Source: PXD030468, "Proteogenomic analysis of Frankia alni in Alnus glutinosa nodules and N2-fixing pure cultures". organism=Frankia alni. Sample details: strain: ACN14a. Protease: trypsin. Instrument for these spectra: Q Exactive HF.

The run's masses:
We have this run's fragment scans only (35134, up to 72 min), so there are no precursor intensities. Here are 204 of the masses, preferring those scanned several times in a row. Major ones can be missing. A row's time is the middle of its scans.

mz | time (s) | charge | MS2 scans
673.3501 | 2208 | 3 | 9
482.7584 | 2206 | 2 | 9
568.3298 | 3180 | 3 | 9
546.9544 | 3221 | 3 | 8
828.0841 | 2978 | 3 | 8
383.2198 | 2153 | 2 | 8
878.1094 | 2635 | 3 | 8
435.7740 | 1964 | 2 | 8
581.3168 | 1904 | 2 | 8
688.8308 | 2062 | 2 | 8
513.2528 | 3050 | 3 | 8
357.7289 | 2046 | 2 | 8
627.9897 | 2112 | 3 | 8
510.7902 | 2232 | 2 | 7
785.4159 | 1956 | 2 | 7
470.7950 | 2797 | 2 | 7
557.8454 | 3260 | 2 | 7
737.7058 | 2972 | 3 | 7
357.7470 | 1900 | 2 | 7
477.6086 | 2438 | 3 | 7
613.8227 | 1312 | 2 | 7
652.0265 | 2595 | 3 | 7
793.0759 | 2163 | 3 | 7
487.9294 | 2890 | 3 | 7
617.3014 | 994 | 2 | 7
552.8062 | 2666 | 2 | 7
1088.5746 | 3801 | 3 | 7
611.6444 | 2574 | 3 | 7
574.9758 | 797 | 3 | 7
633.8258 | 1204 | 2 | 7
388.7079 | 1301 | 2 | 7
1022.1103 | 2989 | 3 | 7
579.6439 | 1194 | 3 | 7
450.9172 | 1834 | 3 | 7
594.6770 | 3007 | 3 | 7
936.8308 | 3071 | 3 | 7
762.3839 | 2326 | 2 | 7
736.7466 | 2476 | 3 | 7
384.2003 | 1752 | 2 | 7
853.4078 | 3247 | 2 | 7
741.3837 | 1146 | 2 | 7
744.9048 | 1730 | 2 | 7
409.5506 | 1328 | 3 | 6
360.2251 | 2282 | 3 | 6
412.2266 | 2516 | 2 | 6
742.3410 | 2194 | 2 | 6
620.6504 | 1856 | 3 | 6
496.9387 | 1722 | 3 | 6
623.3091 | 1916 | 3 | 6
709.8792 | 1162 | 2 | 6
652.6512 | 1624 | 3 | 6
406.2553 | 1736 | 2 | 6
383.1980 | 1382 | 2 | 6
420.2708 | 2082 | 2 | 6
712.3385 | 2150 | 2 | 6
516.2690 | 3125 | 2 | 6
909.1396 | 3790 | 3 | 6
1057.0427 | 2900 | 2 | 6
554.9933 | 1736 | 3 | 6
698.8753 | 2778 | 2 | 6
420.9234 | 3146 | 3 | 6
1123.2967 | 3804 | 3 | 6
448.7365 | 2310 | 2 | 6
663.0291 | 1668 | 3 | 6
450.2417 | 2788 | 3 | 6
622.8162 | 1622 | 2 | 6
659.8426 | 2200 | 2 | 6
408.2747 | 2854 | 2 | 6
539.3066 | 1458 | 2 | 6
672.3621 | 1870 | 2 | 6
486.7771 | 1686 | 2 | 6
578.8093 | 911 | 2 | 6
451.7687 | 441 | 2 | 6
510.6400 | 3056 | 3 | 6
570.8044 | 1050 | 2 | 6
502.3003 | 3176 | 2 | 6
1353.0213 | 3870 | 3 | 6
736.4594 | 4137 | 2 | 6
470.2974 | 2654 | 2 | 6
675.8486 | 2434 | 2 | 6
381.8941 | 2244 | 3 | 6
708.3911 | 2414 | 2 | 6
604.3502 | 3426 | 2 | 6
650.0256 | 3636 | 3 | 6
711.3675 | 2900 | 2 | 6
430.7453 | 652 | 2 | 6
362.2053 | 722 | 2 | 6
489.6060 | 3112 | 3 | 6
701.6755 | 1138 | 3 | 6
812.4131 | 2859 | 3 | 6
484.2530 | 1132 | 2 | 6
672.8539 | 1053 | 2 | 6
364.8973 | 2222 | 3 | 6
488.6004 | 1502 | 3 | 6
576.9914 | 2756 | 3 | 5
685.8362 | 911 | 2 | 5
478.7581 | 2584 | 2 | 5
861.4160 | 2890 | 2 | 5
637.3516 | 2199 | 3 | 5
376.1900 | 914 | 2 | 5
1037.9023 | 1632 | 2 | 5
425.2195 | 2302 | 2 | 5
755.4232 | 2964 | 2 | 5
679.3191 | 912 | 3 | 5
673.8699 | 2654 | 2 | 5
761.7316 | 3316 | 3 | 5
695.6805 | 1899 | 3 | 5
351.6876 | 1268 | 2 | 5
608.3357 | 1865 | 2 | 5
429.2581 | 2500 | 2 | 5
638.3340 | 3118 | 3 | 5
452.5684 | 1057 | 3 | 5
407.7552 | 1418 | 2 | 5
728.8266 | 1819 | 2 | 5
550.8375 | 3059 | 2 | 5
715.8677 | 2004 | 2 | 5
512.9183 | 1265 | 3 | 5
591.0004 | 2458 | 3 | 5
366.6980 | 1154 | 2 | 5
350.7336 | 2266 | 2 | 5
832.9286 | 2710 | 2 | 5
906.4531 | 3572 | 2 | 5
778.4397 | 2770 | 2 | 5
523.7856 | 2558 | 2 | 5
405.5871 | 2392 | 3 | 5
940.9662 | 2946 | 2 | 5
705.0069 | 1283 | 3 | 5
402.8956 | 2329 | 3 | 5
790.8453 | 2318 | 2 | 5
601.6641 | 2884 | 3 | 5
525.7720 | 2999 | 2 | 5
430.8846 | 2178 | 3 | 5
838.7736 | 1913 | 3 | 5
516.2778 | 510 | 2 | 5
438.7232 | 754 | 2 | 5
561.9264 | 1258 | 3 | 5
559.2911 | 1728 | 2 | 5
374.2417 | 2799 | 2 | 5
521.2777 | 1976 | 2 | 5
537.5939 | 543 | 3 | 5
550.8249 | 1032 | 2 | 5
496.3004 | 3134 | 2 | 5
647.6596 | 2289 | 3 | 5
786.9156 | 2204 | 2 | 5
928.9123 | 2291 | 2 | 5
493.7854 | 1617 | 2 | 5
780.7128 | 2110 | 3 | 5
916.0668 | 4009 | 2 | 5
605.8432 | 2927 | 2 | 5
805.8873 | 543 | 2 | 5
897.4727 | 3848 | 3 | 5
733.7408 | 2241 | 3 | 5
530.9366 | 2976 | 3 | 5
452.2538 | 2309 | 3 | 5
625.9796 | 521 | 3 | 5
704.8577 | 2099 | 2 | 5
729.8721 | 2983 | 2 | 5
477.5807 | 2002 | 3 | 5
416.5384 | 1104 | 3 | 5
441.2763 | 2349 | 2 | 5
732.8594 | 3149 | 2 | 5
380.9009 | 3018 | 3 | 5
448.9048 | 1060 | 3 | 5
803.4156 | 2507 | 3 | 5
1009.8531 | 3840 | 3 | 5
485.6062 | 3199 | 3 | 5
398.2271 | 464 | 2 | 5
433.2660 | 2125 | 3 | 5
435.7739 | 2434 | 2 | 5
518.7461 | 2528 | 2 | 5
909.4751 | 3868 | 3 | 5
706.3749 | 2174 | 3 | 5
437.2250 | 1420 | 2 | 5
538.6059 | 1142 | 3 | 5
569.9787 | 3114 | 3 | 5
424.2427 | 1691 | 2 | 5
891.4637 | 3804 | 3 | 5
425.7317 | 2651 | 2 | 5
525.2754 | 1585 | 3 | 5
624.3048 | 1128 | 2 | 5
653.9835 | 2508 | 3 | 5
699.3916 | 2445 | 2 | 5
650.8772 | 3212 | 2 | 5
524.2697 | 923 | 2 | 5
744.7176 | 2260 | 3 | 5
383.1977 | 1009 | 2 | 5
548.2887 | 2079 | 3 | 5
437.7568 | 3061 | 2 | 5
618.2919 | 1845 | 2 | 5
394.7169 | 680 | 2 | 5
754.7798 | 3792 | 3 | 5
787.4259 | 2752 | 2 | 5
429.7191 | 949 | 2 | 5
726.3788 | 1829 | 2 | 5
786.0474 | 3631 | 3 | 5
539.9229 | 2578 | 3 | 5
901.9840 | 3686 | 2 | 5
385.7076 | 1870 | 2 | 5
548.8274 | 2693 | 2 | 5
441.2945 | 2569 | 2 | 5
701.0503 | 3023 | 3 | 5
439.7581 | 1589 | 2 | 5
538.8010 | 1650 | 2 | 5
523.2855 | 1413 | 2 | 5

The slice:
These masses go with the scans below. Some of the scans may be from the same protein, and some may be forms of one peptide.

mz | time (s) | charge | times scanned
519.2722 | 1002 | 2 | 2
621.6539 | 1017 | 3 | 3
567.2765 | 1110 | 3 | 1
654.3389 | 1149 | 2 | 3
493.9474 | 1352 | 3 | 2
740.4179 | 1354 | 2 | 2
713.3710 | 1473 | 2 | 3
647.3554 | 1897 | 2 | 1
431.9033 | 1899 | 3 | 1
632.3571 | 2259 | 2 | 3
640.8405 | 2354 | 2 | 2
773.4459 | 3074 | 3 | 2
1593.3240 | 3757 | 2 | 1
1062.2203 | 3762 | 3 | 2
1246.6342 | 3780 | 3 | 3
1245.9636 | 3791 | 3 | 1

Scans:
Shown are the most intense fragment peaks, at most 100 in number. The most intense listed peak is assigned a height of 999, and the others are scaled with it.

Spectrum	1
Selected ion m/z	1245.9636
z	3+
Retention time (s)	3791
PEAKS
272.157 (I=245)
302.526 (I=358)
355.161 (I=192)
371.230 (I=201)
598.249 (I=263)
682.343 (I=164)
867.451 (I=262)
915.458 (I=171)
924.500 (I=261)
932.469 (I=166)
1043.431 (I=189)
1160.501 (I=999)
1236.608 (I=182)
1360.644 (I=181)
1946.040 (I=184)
Plausible peptides: {"SLAVIYDTSPSKLTEQLVSWGVLSPEQGADATASDV at M+1": "60%"}
Explained peaks: 1160.50 = y12; 598.25 = PEQGAD internal; 867.45 = b16^2; 272.16 = b3; 371.23 = b4; 355.16 = PEQ internal; 1946.04 = b18; 1360.64 = y14; 932.47 = b9-H2O

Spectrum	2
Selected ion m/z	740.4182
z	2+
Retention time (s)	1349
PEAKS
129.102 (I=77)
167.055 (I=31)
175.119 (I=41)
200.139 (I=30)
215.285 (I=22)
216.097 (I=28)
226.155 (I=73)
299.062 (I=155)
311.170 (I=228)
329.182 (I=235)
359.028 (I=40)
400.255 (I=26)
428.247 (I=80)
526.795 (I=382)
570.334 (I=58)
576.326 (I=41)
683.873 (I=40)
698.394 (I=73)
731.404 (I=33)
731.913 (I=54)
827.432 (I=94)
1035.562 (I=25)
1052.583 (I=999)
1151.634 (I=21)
Plausible peptides: {"LSQVPKEQGGPLAR": "99%"}
Explained peaks: 1052.58 = y10; 526.80 = y10^2; 329.18 = b3; 311.17 = b3-H2O; 827.43 = y8; 428.25 = b4; 698.39 = y7; 226.16 = PK internal; 570.33 = y6; 731.91 = precursor-NH3^2; 576.33 = y11^2; 175.12 = y1; 683.87 = y13^2; 731.40 = precursor-H2O^2; 216.10 = SQ internal; 400.26 = a4; 1035.56 = y10-NH3; 1151.63 = y11

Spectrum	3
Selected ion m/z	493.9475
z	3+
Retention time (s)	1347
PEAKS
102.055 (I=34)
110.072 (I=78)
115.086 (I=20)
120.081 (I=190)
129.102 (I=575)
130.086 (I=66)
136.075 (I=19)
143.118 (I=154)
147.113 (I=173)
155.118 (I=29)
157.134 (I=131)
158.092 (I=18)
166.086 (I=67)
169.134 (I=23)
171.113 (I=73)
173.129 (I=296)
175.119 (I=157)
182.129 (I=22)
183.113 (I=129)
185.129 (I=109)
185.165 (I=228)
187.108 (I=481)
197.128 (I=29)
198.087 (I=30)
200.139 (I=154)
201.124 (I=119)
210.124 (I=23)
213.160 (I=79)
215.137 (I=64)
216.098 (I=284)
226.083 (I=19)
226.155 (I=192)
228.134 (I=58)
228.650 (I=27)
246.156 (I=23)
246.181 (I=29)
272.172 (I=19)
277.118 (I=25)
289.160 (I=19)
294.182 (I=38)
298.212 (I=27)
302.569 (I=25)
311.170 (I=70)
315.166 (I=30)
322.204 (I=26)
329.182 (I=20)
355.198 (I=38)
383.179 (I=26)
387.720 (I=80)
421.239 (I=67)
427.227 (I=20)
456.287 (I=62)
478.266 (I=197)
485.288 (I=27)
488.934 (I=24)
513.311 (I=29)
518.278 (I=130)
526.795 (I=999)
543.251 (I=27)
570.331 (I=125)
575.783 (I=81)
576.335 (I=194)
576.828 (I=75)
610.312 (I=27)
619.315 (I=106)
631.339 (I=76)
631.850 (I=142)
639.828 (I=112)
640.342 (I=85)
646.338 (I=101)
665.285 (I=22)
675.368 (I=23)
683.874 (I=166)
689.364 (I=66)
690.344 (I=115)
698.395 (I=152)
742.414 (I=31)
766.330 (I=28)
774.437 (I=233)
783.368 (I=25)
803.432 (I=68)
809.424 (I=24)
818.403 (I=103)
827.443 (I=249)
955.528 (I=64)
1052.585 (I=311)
Same neutral mass as scan 2, in a different charge state and at about the same time. Shared peaks include scan 2's y1, y6, y7, y8, y10, y10^2, y11^2 and y13^2.
Plausible peptides: {"LSQVPKEQGGPLAR": "99%"}
Explained peaks: 526.80 = y10^2; 1052.59 = y10; 173.13 = a2; 216.10 = SQ internal; 827.44 = y8; 478.27 = y9^2; 576.34 = y11^2; 226.16 = PK internal; 683.87 = y13^2; 175.12 = y1; 200.14 = QV-CO internal; 698.40 = y7; 631.85 = y12-NH3^2; 157.13 = LA-CO internal; 518.28 = y10-NH3^2; 183.11 = b2-H2O; 570.33 = y6; 201.12 = b2; 185.13 = LA internal; 311.17 = b3-H2O; 955.53 = y9; 456.29 = y4; 228.13 = QV internal; 355.20 = PKE internal; 102.06 = immonium E; 198.09 = SQ-H2O internal; 315.17 = SQV internal; 513.31 = y5; 197.13 = VP internal; 228.65 = y4^2; 809.42 = y8-H2O; 246.16 = y2; 169.13 = VP-CO internal; 675.37 = y13-NH3^2; 329.18 = b3; 158.09 = y1-NH3

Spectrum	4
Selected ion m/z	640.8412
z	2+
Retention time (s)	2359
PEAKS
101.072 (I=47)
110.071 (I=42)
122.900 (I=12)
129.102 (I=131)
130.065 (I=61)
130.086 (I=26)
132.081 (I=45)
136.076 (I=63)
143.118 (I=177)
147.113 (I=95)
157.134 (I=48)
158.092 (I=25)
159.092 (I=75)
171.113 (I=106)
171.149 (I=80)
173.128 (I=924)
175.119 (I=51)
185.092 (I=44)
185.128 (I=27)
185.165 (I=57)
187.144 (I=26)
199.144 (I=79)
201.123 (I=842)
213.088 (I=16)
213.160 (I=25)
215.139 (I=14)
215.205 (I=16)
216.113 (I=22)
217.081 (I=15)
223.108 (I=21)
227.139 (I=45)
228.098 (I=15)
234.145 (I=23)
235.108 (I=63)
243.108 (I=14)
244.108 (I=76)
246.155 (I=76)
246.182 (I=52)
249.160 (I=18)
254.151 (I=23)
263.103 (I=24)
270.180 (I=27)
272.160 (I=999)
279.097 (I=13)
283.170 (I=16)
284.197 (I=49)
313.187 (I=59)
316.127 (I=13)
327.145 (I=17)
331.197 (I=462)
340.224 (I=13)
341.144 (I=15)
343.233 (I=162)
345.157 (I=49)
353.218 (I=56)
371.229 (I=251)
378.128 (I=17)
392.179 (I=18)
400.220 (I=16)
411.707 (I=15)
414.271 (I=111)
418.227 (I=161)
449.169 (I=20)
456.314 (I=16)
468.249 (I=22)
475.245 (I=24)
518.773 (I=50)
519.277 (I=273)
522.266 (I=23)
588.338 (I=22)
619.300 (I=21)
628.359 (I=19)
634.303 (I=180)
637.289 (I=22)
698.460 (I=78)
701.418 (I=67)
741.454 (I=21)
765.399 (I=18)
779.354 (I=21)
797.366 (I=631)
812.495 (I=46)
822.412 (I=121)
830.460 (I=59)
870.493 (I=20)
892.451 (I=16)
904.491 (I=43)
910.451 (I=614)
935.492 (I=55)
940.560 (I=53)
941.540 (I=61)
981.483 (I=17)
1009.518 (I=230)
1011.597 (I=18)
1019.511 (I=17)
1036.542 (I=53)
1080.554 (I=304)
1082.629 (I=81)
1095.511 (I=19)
Plausible peptides: {"SLAVIYDTSPSK": "99%"}
Explained peaks: 272.16 = b3; 173.13 = a2; 201.12 = b2; 797.37 = y7; 910.45 = y8; 331.20 = y3; 1080.55 = y10; 519.28 = y5; 371.23 = b4; 1009.52 = y9; 634.30 = y6; 143.12 = AV-CO internal; 343.23 = a4; 418.23 = y4; 129.10 = y1-H2O; 171.11 = AV internal; 147.11 = y1; 136.08 = immonium Y; 313.19 = y3-H2O; 185.17 = VI-CO internal; 353.22 = b4-H2O; 284.20 = LAV internal; 157.13 = LA-CO internal; 185.09 = SP internal; 185.13 = LA internal; 130.09 = y1-NH3; 213.16 = VI internal; 234.15 = y2; 254.15 = b3-H2O; 779.35 = y7-H2O; 392.18 = IYD internal; 400.22 = y4-H2O; 217.08 = DT internal; 279.10 = YD internal
Looks chimeric with: VVAAGANPVLITR (2+, m/z 640.89): 175.12 = y1; 199.14 = b2; 270.18 = b3; 698.46 = y6; 812.50 = y7; 940.56 = y9; 1011.60 = y10; 1082.63 = y11

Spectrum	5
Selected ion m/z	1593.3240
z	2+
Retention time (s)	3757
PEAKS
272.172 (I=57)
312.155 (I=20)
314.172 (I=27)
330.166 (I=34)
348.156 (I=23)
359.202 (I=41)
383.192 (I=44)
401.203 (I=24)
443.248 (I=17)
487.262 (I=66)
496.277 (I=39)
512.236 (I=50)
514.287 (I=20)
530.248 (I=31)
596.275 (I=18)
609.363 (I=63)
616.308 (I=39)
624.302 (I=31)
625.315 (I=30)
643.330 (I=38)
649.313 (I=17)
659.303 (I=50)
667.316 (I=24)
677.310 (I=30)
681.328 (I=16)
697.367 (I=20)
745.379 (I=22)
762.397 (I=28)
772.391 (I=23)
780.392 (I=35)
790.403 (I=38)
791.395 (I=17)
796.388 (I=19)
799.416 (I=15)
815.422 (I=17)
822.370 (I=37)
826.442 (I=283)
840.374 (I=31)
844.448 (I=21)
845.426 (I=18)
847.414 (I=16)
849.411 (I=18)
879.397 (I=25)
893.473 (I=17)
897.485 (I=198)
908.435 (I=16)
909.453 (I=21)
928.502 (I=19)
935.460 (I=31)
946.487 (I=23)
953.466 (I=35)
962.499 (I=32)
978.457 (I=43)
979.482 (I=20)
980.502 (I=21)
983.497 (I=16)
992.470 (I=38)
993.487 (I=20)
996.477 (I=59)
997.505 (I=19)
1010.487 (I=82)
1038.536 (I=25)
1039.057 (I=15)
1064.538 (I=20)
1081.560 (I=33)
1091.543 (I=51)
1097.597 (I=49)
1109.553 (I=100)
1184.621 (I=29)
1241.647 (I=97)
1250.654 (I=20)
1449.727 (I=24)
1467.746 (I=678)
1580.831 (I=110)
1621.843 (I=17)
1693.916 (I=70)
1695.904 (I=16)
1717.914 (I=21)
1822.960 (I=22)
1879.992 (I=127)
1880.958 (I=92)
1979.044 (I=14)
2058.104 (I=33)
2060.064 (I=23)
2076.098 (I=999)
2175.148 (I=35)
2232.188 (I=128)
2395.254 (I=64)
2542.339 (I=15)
Plausible peptides: {"LSELAEFYGVPVGELLPEGSTVAPLEQSPR at M+1": "99%"}
Explained peaks: 2076.10 = y20; 1467.75 = y14; 826.44 = y7; 897.49 = y8; 2232.19 = y22; 1879.99 = y18; 1580.83 = y15; 1109.55 = b10; 1241.65 = y12; 1010.49 = b9; 1693.92 = y16; 487.26 = y4; 2395.25 = y23; 609.36 = PVGELL internal; 272.17 = y2; 1091.54 = b10-H2O; 1097.60 = y10; 383.19 = PVGE internal; 359.20 = y3; 616.31 = y5; 496.28 = b5-H2O; 992.47 = b9-H2O; 643.33 = b6; 790.40 = b7; 953.47 = b8; 2175.15 = y21; 330.17 = b3; 2058.10 = y20-H2O; 1081.56 = a10; 935.46 = b8-H2O; 625.32 = b6-H2O; 1184.62 = y11; 314.17 = ELA internal; 401.20 = SELA internal; 1449.73 = y14-H2O; 772.39 = b7-H2O; 348.16 = AEF internal; 1822.96 = y17; 1717.91 = b16; 312.16 = b3-H2O; 514.29 = b5; 443.25 = b4; 2542.34 = y24; 1979.04 = y19

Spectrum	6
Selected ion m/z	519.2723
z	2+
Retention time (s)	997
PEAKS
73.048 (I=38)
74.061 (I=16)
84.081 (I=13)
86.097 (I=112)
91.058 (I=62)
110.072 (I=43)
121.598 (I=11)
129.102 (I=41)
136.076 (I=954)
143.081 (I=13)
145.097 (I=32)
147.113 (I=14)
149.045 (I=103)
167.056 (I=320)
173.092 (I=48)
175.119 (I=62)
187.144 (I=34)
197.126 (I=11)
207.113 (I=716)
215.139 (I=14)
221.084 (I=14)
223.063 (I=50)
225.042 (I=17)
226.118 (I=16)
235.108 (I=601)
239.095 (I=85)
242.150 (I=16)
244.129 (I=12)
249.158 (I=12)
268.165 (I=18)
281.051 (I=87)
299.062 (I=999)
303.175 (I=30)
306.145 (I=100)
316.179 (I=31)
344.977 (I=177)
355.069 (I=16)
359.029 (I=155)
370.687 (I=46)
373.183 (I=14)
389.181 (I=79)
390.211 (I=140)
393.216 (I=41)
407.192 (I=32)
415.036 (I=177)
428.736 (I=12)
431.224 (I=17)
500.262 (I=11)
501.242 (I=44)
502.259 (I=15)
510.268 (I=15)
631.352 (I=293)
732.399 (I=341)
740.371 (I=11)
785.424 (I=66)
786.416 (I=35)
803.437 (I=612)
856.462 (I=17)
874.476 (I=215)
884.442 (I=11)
Plausible peptides: {"YAATIQSQR": "99%"}
Explained peaks: 136.08 = immonium Y; 207.11 = a2; 803.44 = y7; 235.11 = b2; 732.40 = y6; 631.35 = y5; 874.48 = y8; 390.21 = y3; 86.10 = immonium L/I; 306.15 = b3; 389.18 = b4-H2O; 785.42 = y7-H2O; 175.12 = y1; 173.09 = AT internal; 501.24 = y4-NH3; 393.22 = y7-H2O^2; 786.42 = y7-NH3; 187.14 = TI-CO internal; 407.19 = b4; 145.10 = AT-CO internal; 316.18 = y5^2; 303.18 = y2; 856.46 = y8-H2O; 242.15 = IQ internal; 226.12 = AAT-H2O internal; 74.06 = immonium T; 510.27 = precursor-H2O^2; 373.18 = y3-NH3; 215.14 = TI internal; 143.08 = AA internal; 428.74 = y8-H2O^2; 244.13 = AAT internal; 197.13 = TI-H2O internal; 500.26 = y4-H2O

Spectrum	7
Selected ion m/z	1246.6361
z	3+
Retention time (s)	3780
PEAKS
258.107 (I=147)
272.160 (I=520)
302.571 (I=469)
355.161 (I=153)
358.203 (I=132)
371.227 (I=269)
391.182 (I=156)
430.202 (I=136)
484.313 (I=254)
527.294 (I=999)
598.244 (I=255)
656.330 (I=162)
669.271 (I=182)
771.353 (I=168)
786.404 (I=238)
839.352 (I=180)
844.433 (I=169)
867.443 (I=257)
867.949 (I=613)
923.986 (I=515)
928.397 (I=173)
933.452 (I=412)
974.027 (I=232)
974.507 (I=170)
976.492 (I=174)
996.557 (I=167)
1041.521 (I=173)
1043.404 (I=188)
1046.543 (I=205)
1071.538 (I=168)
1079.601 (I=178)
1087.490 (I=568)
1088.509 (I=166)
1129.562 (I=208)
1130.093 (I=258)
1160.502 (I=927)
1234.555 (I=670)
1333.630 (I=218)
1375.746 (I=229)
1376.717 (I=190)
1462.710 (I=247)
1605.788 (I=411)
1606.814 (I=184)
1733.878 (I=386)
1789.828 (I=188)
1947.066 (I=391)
Plausible peptides: {"SLAVIYDTSPSKLTEQLVSWGVLSPEQGADATASDV at M+3": "90%"}
Explained peaks: 1160.50 = y12; 867.95 = b16^2 iso1; 272.16 = b3; 923.99 = b17^2; 1733.88 = b16; 371.23 = b4; 1130.09 = b21-NH3^2; 867.44 = b16^2; 598.24 = PEQGAD internal; 484.31 = b5; 1375.75 = b13; 1789.83 = y18; 391.18 = y4; 355.16 = PEQ internal; 258.11 = ADA internal

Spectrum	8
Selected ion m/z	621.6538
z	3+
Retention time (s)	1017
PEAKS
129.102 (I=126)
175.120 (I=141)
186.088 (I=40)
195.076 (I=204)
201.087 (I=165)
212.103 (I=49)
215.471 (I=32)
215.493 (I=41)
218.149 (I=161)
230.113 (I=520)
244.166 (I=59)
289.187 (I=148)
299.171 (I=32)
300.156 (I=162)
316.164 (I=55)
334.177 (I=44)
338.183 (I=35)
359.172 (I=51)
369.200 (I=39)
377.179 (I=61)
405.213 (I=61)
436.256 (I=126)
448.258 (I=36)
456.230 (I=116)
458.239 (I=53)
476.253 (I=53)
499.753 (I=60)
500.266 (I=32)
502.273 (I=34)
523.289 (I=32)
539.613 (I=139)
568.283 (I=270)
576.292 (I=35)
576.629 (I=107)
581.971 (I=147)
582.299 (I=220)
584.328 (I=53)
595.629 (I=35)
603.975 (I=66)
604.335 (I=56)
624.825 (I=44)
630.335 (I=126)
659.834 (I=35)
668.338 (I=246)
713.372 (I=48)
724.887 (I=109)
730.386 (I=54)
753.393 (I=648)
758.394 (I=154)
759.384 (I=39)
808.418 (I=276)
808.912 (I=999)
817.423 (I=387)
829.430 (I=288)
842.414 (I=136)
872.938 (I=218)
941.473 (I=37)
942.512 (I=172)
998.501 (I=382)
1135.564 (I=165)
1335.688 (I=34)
Plausible peptides: {"TQQGLSLHGVEEKSHGR": "99%"}
Explained peaks: 808.91 = y15-NH3^2; 753.39 = y14^2; 230.11 = b2; 817.42 = y15^2; 998.50 = y9; 808.42 = y15-H2O^2; 568.28 = y10^2; 668.34 = y12^2; 872.94 = y16-NH3^2; 1135.56 = y10; 175.12 = y1; 842.41 = y7; 456.23 = y4; 724.89 = y13^2; 499.75 = y9^2; 584.33 = y5; 212.10 = b2-H2O; 713.37 = y6; 624.83 = y11^2; 186.09 = QG internal; 369.20 = y3; 941.47 = y8; 338.18 = SLH internal; 659.83 = y12-NH3^2; 1335.69 = y12; 502.27 = b10-H2O^2; 299.17 = QGL internal

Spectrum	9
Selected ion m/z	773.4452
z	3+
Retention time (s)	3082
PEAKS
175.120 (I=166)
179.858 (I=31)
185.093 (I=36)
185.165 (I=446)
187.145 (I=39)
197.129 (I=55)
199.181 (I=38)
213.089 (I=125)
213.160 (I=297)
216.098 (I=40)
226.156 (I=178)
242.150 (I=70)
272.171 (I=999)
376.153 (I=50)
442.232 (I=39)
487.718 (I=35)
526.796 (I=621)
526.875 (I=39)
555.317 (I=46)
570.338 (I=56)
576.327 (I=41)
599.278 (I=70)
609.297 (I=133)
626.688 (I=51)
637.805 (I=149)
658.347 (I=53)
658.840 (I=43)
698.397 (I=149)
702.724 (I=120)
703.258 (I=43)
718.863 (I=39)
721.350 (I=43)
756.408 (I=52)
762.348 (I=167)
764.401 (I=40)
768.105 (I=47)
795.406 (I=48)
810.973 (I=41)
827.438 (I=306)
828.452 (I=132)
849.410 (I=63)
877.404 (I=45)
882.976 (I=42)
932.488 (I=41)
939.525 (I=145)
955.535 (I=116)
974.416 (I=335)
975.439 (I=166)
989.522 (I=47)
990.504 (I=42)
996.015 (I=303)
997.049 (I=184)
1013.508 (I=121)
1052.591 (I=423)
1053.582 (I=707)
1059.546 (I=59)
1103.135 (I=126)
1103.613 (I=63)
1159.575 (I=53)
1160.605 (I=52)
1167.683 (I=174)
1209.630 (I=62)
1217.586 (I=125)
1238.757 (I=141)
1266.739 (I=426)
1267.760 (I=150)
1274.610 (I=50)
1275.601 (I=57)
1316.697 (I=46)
Compared with scan 2, this peptide measures about 838.49 Da heavier. The peaks in common include scan 2's y1, y6, y7, y8, y10, y10^2 and y11^2. Moved by the same mass, divided by the ion's charge: that scan's b3 to 1167.68 (b10 here), b4 to 1266.74 (b11 here), y13^2 to 1103.14 (y20^2 here).
Plausible peptides: {"IVLDLERLSQVPKEQGGPLAR": "99%"}
Explained peaks: 1053.58 = y19^2; 526.80 = y10^2; 185.17 = a2; 1266.74 = b11; 1052.59 = y10; 827.44 = y8; 213.16 = b2; 997.05 = y18^2; 226.16 = PK internal; 1167.68 = b10; 175.12 = y1; 698.40 = y7; 939.53 = y17^2; 1238.76 = a11; 1103.14 = y20^2; 702.72 = y19^3; 955.54 = y9; 570.34 = y6; 197.13 = VP internal; 810.97 = b14^2; 576.33 = y11^2; 216.10 = SQ internal

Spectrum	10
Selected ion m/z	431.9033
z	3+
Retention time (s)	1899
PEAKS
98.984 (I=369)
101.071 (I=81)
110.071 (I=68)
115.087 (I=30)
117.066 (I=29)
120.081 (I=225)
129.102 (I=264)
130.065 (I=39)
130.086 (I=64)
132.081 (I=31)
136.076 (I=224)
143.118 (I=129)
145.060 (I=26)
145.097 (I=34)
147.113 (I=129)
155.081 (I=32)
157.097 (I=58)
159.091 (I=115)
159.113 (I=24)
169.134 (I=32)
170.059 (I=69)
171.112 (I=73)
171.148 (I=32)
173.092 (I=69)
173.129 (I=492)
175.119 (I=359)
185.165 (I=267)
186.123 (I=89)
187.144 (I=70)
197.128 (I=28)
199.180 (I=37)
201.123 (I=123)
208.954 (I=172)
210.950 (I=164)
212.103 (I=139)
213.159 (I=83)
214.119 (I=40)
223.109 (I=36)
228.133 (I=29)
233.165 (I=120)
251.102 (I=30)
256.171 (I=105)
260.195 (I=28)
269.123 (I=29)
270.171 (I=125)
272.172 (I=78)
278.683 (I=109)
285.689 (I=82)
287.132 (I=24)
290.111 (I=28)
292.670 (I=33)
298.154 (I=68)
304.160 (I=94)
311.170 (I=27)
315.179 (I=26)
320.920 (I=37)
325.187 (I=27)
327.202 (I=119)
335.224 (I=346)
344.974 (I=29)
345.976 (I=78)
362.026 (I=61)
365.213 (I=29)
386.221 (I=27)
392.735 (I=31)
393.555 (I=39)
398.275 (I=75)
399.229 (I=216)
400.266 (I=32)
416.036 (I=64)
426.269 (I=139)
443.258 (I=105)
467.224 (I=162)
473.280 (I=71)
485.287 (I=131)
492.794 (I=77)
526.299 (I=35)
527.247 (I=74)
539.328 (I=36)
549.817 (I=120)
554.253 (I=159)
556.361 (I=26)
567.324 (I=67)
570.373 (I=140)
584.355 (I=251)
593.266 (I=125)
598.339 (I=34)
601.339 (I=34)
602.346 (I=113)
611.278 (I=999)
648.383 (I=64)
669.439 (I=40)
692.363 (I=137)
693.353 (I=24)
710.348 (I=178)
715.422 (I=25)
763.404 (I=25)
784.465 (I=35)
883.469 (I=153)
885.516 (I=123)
Plausible peptides: {"WKAVVVGSYER": "99%"}
Explained peaks: 611.28 = y5; 175.12 = y1; 584.36 = b5; 136.08 = immonium Y; 710.35 = y6; 467.22 = y3; 554.25 = y4; 485.29 = b4; 593.27 = y5-H2O; 159.09 = immonium W; 304.16 = y2; 398.28 = KAVV internal; 298.15 = b2-NH3; 567.32 = b5-NH3; 386.22 = b3; 556.36 = a5; 315.18 = b2; 287.13 = y2-NH3

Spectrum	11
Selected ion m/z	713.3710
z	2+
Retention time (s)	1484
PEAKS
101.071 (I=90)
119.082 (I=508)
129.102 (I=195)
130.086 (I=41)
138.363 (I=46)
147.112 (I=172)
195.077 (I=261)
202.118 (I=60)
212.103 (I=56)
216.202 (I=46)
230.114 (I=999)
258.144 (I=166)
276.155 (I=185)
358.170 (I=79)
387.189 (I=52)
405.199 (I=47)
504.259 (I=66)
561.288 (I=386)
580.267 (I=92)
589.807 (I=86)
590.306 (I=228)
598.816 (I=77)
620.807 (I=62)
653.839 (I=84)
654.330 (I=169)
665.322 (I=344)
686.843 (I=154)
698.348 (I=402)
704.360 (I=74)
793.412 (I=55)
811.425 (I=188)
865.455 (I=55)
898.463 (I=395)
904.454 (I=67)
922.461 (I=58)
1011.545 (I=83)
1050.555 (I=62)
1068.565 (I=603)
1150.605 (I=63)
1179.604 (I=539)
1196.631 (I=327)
Against scan 8, the neutral mass is about 437.21 Da lighter. Recurring here: scan 8's b2. Shifted by that mass: scan 8's y5 to 147.11 (y1 here), y6 to 276.16 (y2 here), y7 to 405.20 (y3 here), y8 to 504.26 (y4 here), y9 to 561.29 (y5 here).
Plausible peptides: {"TQQGLSLHGVEEK": "99%"}
Explained peaks: 230.11 = b2; 1068.57 = y10; 1179.60 = y11-NH3; 698.35 = y6; 898.46 = y8; 561.29 = y5; 1196.63 = y11; 590.31 = y11-NH3^2; 129.10 = y1-H2O; 811.43 = y7; 276.16 = y2; 147.11 = y1; 654.33 = y12-NH3^2; 258.14 = y2-H2O; 101.07 = immonium Q; 589.81 = y11-H2O^2; 653.84 = y12-H2O^2; 1011.55 = y9; 358.17 = b3; 598.82 = y11^2; 704.36 = precursor-H2O^2; 904.45 = b9-H2O; 504.26 = y4; 1150.61 = b11; 1050.56 = y10-H2O; 202.12 = a2; 922.46 = b9; 212.10 = b2-H2O; 793.41 = y7-H2O; 865.46 = b8; 387.19 = y3-H2O; 405.20 = y3; 130.09 = y1-NH3

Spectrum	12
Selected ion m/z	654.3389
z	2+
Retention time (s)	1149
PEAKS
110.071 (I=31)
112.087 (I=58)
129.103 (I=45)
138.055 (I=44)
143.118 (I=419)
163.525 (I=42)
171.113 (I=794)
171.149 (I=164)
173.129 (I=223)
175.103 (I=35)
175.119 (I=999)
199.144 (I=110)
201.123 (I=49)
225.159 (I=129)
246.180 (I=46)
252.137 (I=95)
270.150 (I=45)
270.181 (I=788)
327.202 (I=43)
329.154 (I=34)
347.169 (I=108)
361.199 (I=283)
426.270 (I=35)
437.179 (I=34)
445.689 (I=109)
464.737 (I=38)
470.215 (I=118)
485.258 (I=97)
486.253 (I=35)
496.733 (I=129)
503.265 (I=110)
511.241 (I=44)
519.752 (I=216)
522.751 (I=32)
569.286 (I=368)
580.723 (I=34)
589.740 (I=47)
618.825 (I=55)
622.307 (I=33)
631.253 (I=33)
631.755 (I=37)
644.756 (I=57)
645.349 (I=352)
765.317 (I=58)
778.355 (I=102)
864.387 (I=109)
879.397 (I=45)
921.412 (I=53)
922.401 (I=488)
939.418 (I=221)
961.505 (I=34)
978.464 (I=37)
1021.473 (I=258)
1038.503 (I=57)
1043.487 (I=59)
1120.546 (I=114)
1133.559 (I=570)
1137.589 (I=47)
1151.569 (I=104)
Plausible peptides: {"AVVVGSYERGDR": "99%"}
Explained peaks: 175.12 = y1; 171.11 = b2; 270.18 = b3; 1133.56 = b11; 922.40 = y8-NH3; 143.12 = a2; 569.29 = y10^2; 1021.47 = y9-NH3; 939.42 = y8; 519.75 = y9^2; 171.15 = VV-CO internal; 470.22 = y8^2; 1120.55 = y10-NH3; 199.14 = VV internal; 503.27 = y4; 864.39 = y7-H2O; 347.17 = y3; 778.36 = y6-NH3; 485.26 = y4-H2O; 112.09 = immonium R-NH3; 1038.50 = y9; 618.83 = y11^2; 921.41 = y8-H2O; 511.24 = y9-NH3^2; 426.27 = b5; 961.51 = b9; 329.15 = y3-H2O

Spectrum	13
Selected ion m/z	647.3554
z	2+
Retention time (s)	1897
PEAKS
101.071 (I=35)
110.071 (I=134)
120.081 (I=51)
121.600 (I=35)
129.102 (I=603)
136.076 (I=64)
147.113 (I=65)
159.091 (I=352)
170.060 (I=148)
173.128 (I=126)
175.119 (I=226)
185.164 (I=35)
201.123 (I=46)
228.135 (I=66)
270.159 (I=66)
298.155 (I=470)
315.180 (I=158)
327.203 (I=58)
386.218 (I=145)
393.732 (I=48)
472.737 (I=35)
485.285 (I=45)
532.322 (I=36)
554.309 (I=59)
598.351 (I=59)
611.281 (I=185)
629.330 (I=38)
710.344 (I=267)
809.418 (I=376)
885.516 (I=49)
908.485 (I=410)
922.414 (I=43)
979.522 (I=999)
Same neutral mass as scan 10, in a different charge state and at about the same time. The peaks in common include that scan's b2, b3, b4, y1, y5 and y6.
Plausible peptides: {"WKAVVVGSYER": "90%"}
Explained peaks: 979.52 = y9; 298.16 = b2-NH3; 908.49 = y8; 809.42 = y7; 159.09 = immonium W; 710.34 = y6; 175.12 = y1; 611.28 = y5; 315.18 = b2; 386.22 = b3; 136.08 = immonium Y; 554.31 = y10^2; 485.29 = b4

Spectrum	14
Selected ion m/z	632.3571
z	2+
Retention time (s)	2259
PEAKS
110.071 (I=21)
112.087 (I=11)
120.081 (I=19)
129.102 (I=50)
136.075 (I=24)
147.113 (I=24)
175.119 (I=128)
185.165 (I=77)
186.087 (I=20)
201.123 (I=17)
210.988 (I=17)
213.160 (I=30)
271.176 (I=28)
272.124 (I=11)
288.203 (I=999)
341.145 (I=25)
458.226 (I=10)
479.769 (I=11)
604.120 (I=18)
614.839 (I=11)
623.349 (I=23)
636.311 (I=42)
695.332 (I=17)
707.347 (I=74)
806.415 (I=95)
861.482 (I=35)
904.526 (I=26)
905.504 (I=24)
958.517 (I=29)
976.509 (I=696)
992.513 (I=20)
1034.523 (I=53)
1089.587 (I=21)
Plausible peptides: {"VLSIRYEDLR": "98%"}
Explained peaks: 288.20 = y2; 976.51 = b8; 175.12 = y1; 185.17 = a2; 1034.52 = y8-NH3; 861.48 = b7; 213.16 = b2; 271.18 = y2-NH3; 136.08 = immonium Y; 623.35 = precursor-H2O^2; 1089.59 = b9; 695.33 = y5; 201.12 = LS internal; 112.09 = immonium R-NH3

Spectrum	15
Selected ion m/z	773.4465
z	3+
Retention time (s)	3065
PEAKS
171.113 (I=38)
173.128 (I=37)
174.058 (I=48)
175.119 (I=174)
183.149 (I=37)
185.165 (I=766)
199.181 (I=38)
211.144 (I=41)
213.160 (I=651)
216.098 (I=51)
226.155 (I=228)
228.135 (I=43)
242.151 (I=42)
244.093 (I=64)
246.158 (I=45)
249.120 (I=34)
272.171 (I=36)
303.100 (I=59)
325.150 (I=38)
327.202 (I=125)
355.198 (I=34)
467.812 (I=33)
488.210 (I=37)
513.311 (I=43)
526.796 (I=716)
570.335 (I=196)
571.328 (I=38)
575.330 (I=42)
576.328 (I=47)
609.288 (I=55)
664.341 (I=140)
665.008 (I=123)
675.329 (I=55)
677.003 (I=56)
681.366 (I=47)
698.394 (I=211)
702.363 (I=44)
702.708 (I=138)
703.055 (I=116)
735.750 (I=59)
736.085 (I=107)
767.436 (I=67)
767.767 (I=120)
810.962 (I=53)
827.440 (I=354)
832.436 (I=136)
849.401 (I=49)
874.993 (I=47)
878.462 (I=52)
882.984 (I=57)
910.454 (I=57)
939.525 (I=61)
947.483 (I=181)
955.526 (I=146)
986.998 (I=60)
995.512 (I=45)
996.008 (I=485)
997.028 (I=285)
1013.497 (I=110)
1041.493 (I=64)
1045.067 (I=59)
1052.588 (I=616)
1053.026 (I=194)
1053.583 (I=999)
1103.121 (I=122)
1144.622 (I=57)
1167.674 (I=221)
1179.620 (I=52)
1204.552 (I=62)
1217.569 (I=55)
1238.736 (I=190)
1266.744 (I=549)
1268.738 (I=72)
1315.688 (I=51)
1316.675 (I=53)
The same precursor as scan 9 and at about the same time. Recurring here: scan 9's y9, y10, y10^2, y11^2, y17^2, y18^2, y19^2 and y20^2.
Plausible peptides: {"IVLDLERLSQVPKEQGGPLAR": "99%"}
Explained peaks: 1053.58 = y19^2; 185.17 = a2; 526.80 = y10^2; 213.16 = b2; 1052.59 = y10; 1266.74 = b11; 827.44 = y8; 997.03 = y18^2; 226.16 = PK internal; 1167.67 = b10; 698.39 = y7; 570.34 = y6; 1238.74 = a11; 175.12 = y1; 955.53 = y9; 1103.12 = y20^2; 767.77 = precursor-NH3^3; 736.09 = y20^3 iso1; 767.44 = precursor-H2O^3; 939.53 = y17^2; 735.75 = y20^3; 1045.07 = y19-NH3^2; 882.98 = y16^2; 810.96 = b14^2; 216.10 = SQ internal; 576.33 = y11^2; 681.37 = y7-NH3; 874.99 = b15^2; 246.16 = y2; 228.14 = QV internal; 513.31 = y5; 575.33 = b10-H2O^2; 211.14 = PL internal; 183.15 = PL-CO internal; 355.20 = PKE internal

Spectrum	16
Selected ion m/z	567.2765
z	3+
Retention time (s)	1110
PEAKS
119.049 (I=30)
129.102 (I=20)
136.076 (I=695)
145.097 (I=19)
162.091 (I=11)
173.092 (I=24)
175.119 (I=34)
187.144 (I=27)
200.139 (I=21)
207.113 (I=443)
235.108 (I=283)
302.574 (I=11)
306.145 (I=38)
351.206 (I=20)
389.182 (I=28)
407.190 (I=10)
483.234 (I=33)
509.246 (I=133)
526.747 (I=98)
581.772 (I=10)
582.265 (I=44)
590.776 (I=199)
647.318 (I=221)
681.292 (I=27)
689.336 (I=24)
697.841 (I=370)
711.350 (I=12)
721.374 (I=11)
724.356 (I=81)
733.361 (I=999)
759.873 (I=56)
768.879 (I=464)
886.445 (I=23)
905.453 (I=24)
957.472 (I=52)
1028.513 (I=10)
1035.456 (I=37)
Compared with scan 6, this peptide measures about 662.28 Da heavier. The peaks in common include scan 6's b2, b3, b4 and y1. Shifted by that mass, divided by the ion's charge: that scan's y5^2 to 647.32 (y11^2 here).
Plausible peptides: {"YAATIQSQRGDYNGR": "99%"}
Explained peaks: 733.36 = y13^2; 136.08 = immonium Y; 768.88 = y14^2; 207.11 = a2; 697.84 = y12^2; 235.11 = b2; 647.32 = y11^2; 590.78 = y10^2; 509.25 = y4; 526.75 = y9^2; 724.36 = y13-H2O^2; 759.87 = y14-H2O^2; 582.27 = y10-NH3^2; 306.15 = b3; 1035.46 = y9-NH3; 175.12 = y1; 483.23 = y8^2; 389.18 = b4-H2O; 681.29 = y6; 173.09 = AT internal; 145.10 = AT-CO internal; 407.19 = b4; 581.77 = y10-H2O^2

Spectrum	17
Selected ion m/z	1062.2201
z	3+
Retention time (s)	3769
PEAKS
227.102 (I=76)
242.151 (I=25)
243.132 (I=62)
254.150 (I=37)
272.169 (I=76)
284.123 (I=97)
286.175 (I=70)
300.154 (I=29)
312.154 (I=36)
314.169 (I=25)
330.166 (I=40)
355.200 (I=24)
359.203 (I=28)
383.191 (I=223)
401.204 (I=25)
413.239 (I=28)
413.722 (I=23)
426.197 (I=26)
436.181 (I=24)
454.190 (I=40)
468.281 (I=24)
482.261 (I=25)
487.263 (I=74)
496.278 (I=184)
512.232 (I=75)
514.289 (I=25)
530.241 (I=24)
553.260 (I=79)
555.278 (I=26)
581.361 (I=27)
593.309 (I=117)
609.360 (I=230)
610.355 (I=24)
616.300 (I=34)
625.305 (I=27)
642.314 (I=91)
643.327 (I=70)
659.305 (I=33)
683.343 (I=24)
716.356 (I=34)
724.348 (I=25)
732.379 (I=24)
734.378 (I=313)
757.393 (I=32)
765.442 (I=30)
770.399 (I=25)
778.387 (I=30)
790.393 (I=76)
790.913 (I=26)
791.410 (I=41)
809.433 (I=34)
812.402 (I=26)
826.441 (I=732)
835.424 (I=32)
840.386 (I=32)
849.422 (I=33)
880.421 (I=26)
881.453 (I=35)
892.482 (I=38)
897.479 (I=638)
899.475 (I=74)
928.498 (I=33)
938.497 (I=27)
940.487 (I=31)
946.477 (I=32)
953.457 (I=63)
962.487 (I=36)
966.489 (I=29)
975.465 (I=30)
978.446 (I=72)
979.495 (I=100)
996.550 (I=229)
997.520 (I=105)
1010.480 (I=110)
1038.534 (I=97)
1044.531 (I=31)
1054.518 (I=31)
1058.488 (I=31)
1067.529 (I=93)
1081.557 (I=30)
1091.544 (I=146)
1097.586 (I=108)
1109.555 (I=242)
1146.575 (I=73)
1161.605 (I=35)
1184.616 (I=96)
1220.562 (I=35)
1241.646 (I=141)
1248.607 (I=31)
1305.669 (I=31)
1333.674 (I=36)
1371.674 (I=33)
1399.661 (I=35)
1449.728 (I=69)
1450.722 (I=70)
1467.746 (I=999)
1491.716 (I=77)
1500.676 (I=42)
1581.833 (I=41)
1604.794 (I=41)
Plausible peptides: {"LSELAEFYGVPVGELLPEGSTVAPLEQSPR": "98%"}
Explained peaks: 1467.75 = y14; 826.44 = y7; 897.48 = y8; 734.38 = y14^2; 1109.56 = b10; 609.36 = PVGELL internal; 996.55 = y9; 383.19 = PVGE internal; 496.28 = b5-H2O; 1091.54 = b10-H2O; 1241.65 = y12; 1010.48 = b9; 1097.59 = y10; 1038.53 = y20^2; 284.12 = PEG internal; 1184.62 = y11; 1491.72 = b14; 272.17 = y2; 227.10 = PE internal; 790.39 = b7; 487.26 = y4; 643.33 = b6; 1450.72 = y14-NH3; 1449.73 = y14-H2O; 953.46 = b8; 243.13 = EL internal; 1604.79 = b15; 791.41 = y15^2 iso1; 330.17 = b3; 254.15 = GVP internal; 312.15 = b3-H2O; 616.30 = y5; 1305.67 = b12; 940.49 = y18^2; 1081.56 = a10; 300.15 = GEL internal; 359.20 = y3; 413.24 = GELL internal; 555.28 = PLEQS internal; 790.91 = y15^2; 401.20 = SELA internal; 514.29 = b5; 314.17 = ELA internal; 413.72 = y7^2

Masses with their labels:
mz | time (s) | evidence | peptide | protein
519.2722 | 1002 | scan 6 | YAATIQSQR | Transcriptional regulator (DNA-binding protein) (Q0RF75)
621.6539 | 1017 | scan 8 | TQQGLSLHGVEEKSHGR | Transcriptional regulator (DNA-binding protein) (Q0RF75)
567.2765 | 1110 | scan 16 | YAATIQSQRGDYNGR | Transcriptional regulator (DNA-binding protein) (Q0RF75)
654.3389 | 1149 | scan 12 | AVVVGSYERGDR | Transcriptional regulator (DNA-binding protein) (Q0RF75)
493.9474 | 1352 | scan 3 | LSQVPKEQGGPLAR | Transcriptional regulator (DNA-binding protein) (Q0RF75)
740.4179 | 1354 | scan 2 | LSQVPKEQGGPLAR | Transcriptional regulator (DNA-binding protein) (Q0RF75)
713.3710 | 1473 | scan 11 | TQQGLSLHGVEEK | Transcriptional regulator (DNA-binding protein) (Q0RF75)
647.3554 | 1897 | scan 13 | WKAVVVGSYER | Transcriptional regulator (DNA-binding protein) (Q0RF75)
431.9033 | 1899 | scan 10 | WKAVVVGSYER | Transcriptional regulator (DNA-binding protein) (Q0RF75)
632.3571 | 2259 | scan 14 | VLSIRYEDLR | Transcriptional regulator (DNA-binding protein) (Q0RF75)
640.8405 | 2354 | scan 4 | SLAVIYDTSPSK | Transcriptional regulator (DNA-binding protein) (Q0RF75)
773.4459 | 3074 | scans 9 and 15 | IVLDLERLSQVPKEQGGPLAR | Transcriptional regulator (DNA-binding protein) (Q0RF75)
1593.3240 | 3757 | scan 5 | LSELAEFYGVPVGELLPEGSTVAPLEQSPR at M+1 | Transcriptional regulator (DNA-binding protein) (Q0RF75)
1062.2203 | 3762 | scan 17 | LSELAEFYGVPVGELLPEGSTVAPLEQSPR | Transcriptional regulator (DNA-binding protein) (Q0RF75)
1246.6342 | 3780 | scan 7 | SLAVIYDTSPSKLTEQLVSWGVLSPEQGADATASDV at M+3 | Transcriptional regulator (DNA-binding protein) (Q0RF75)
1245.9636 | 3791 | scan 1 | SLAVIYDTSPSKLTEQLVSWGVLSPEQGADATASDV at M+1 (uncertain) | Transcriptional regulator (DNA-binding protein) (Q0RF75), if the peptide is right

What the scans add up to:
- Scans 2, 3, 4, 5, 6, 7, 8, 9, 10, 11, 12, 13, 14, 15, 16 and 17: 12 peptides of Transcriptional regulator (DNA-binding protein) (FRAAL5240, Q0RF75). These scans cover residues 21-51 and 58-169 of its 169 residues. Scan 1 may belong here too.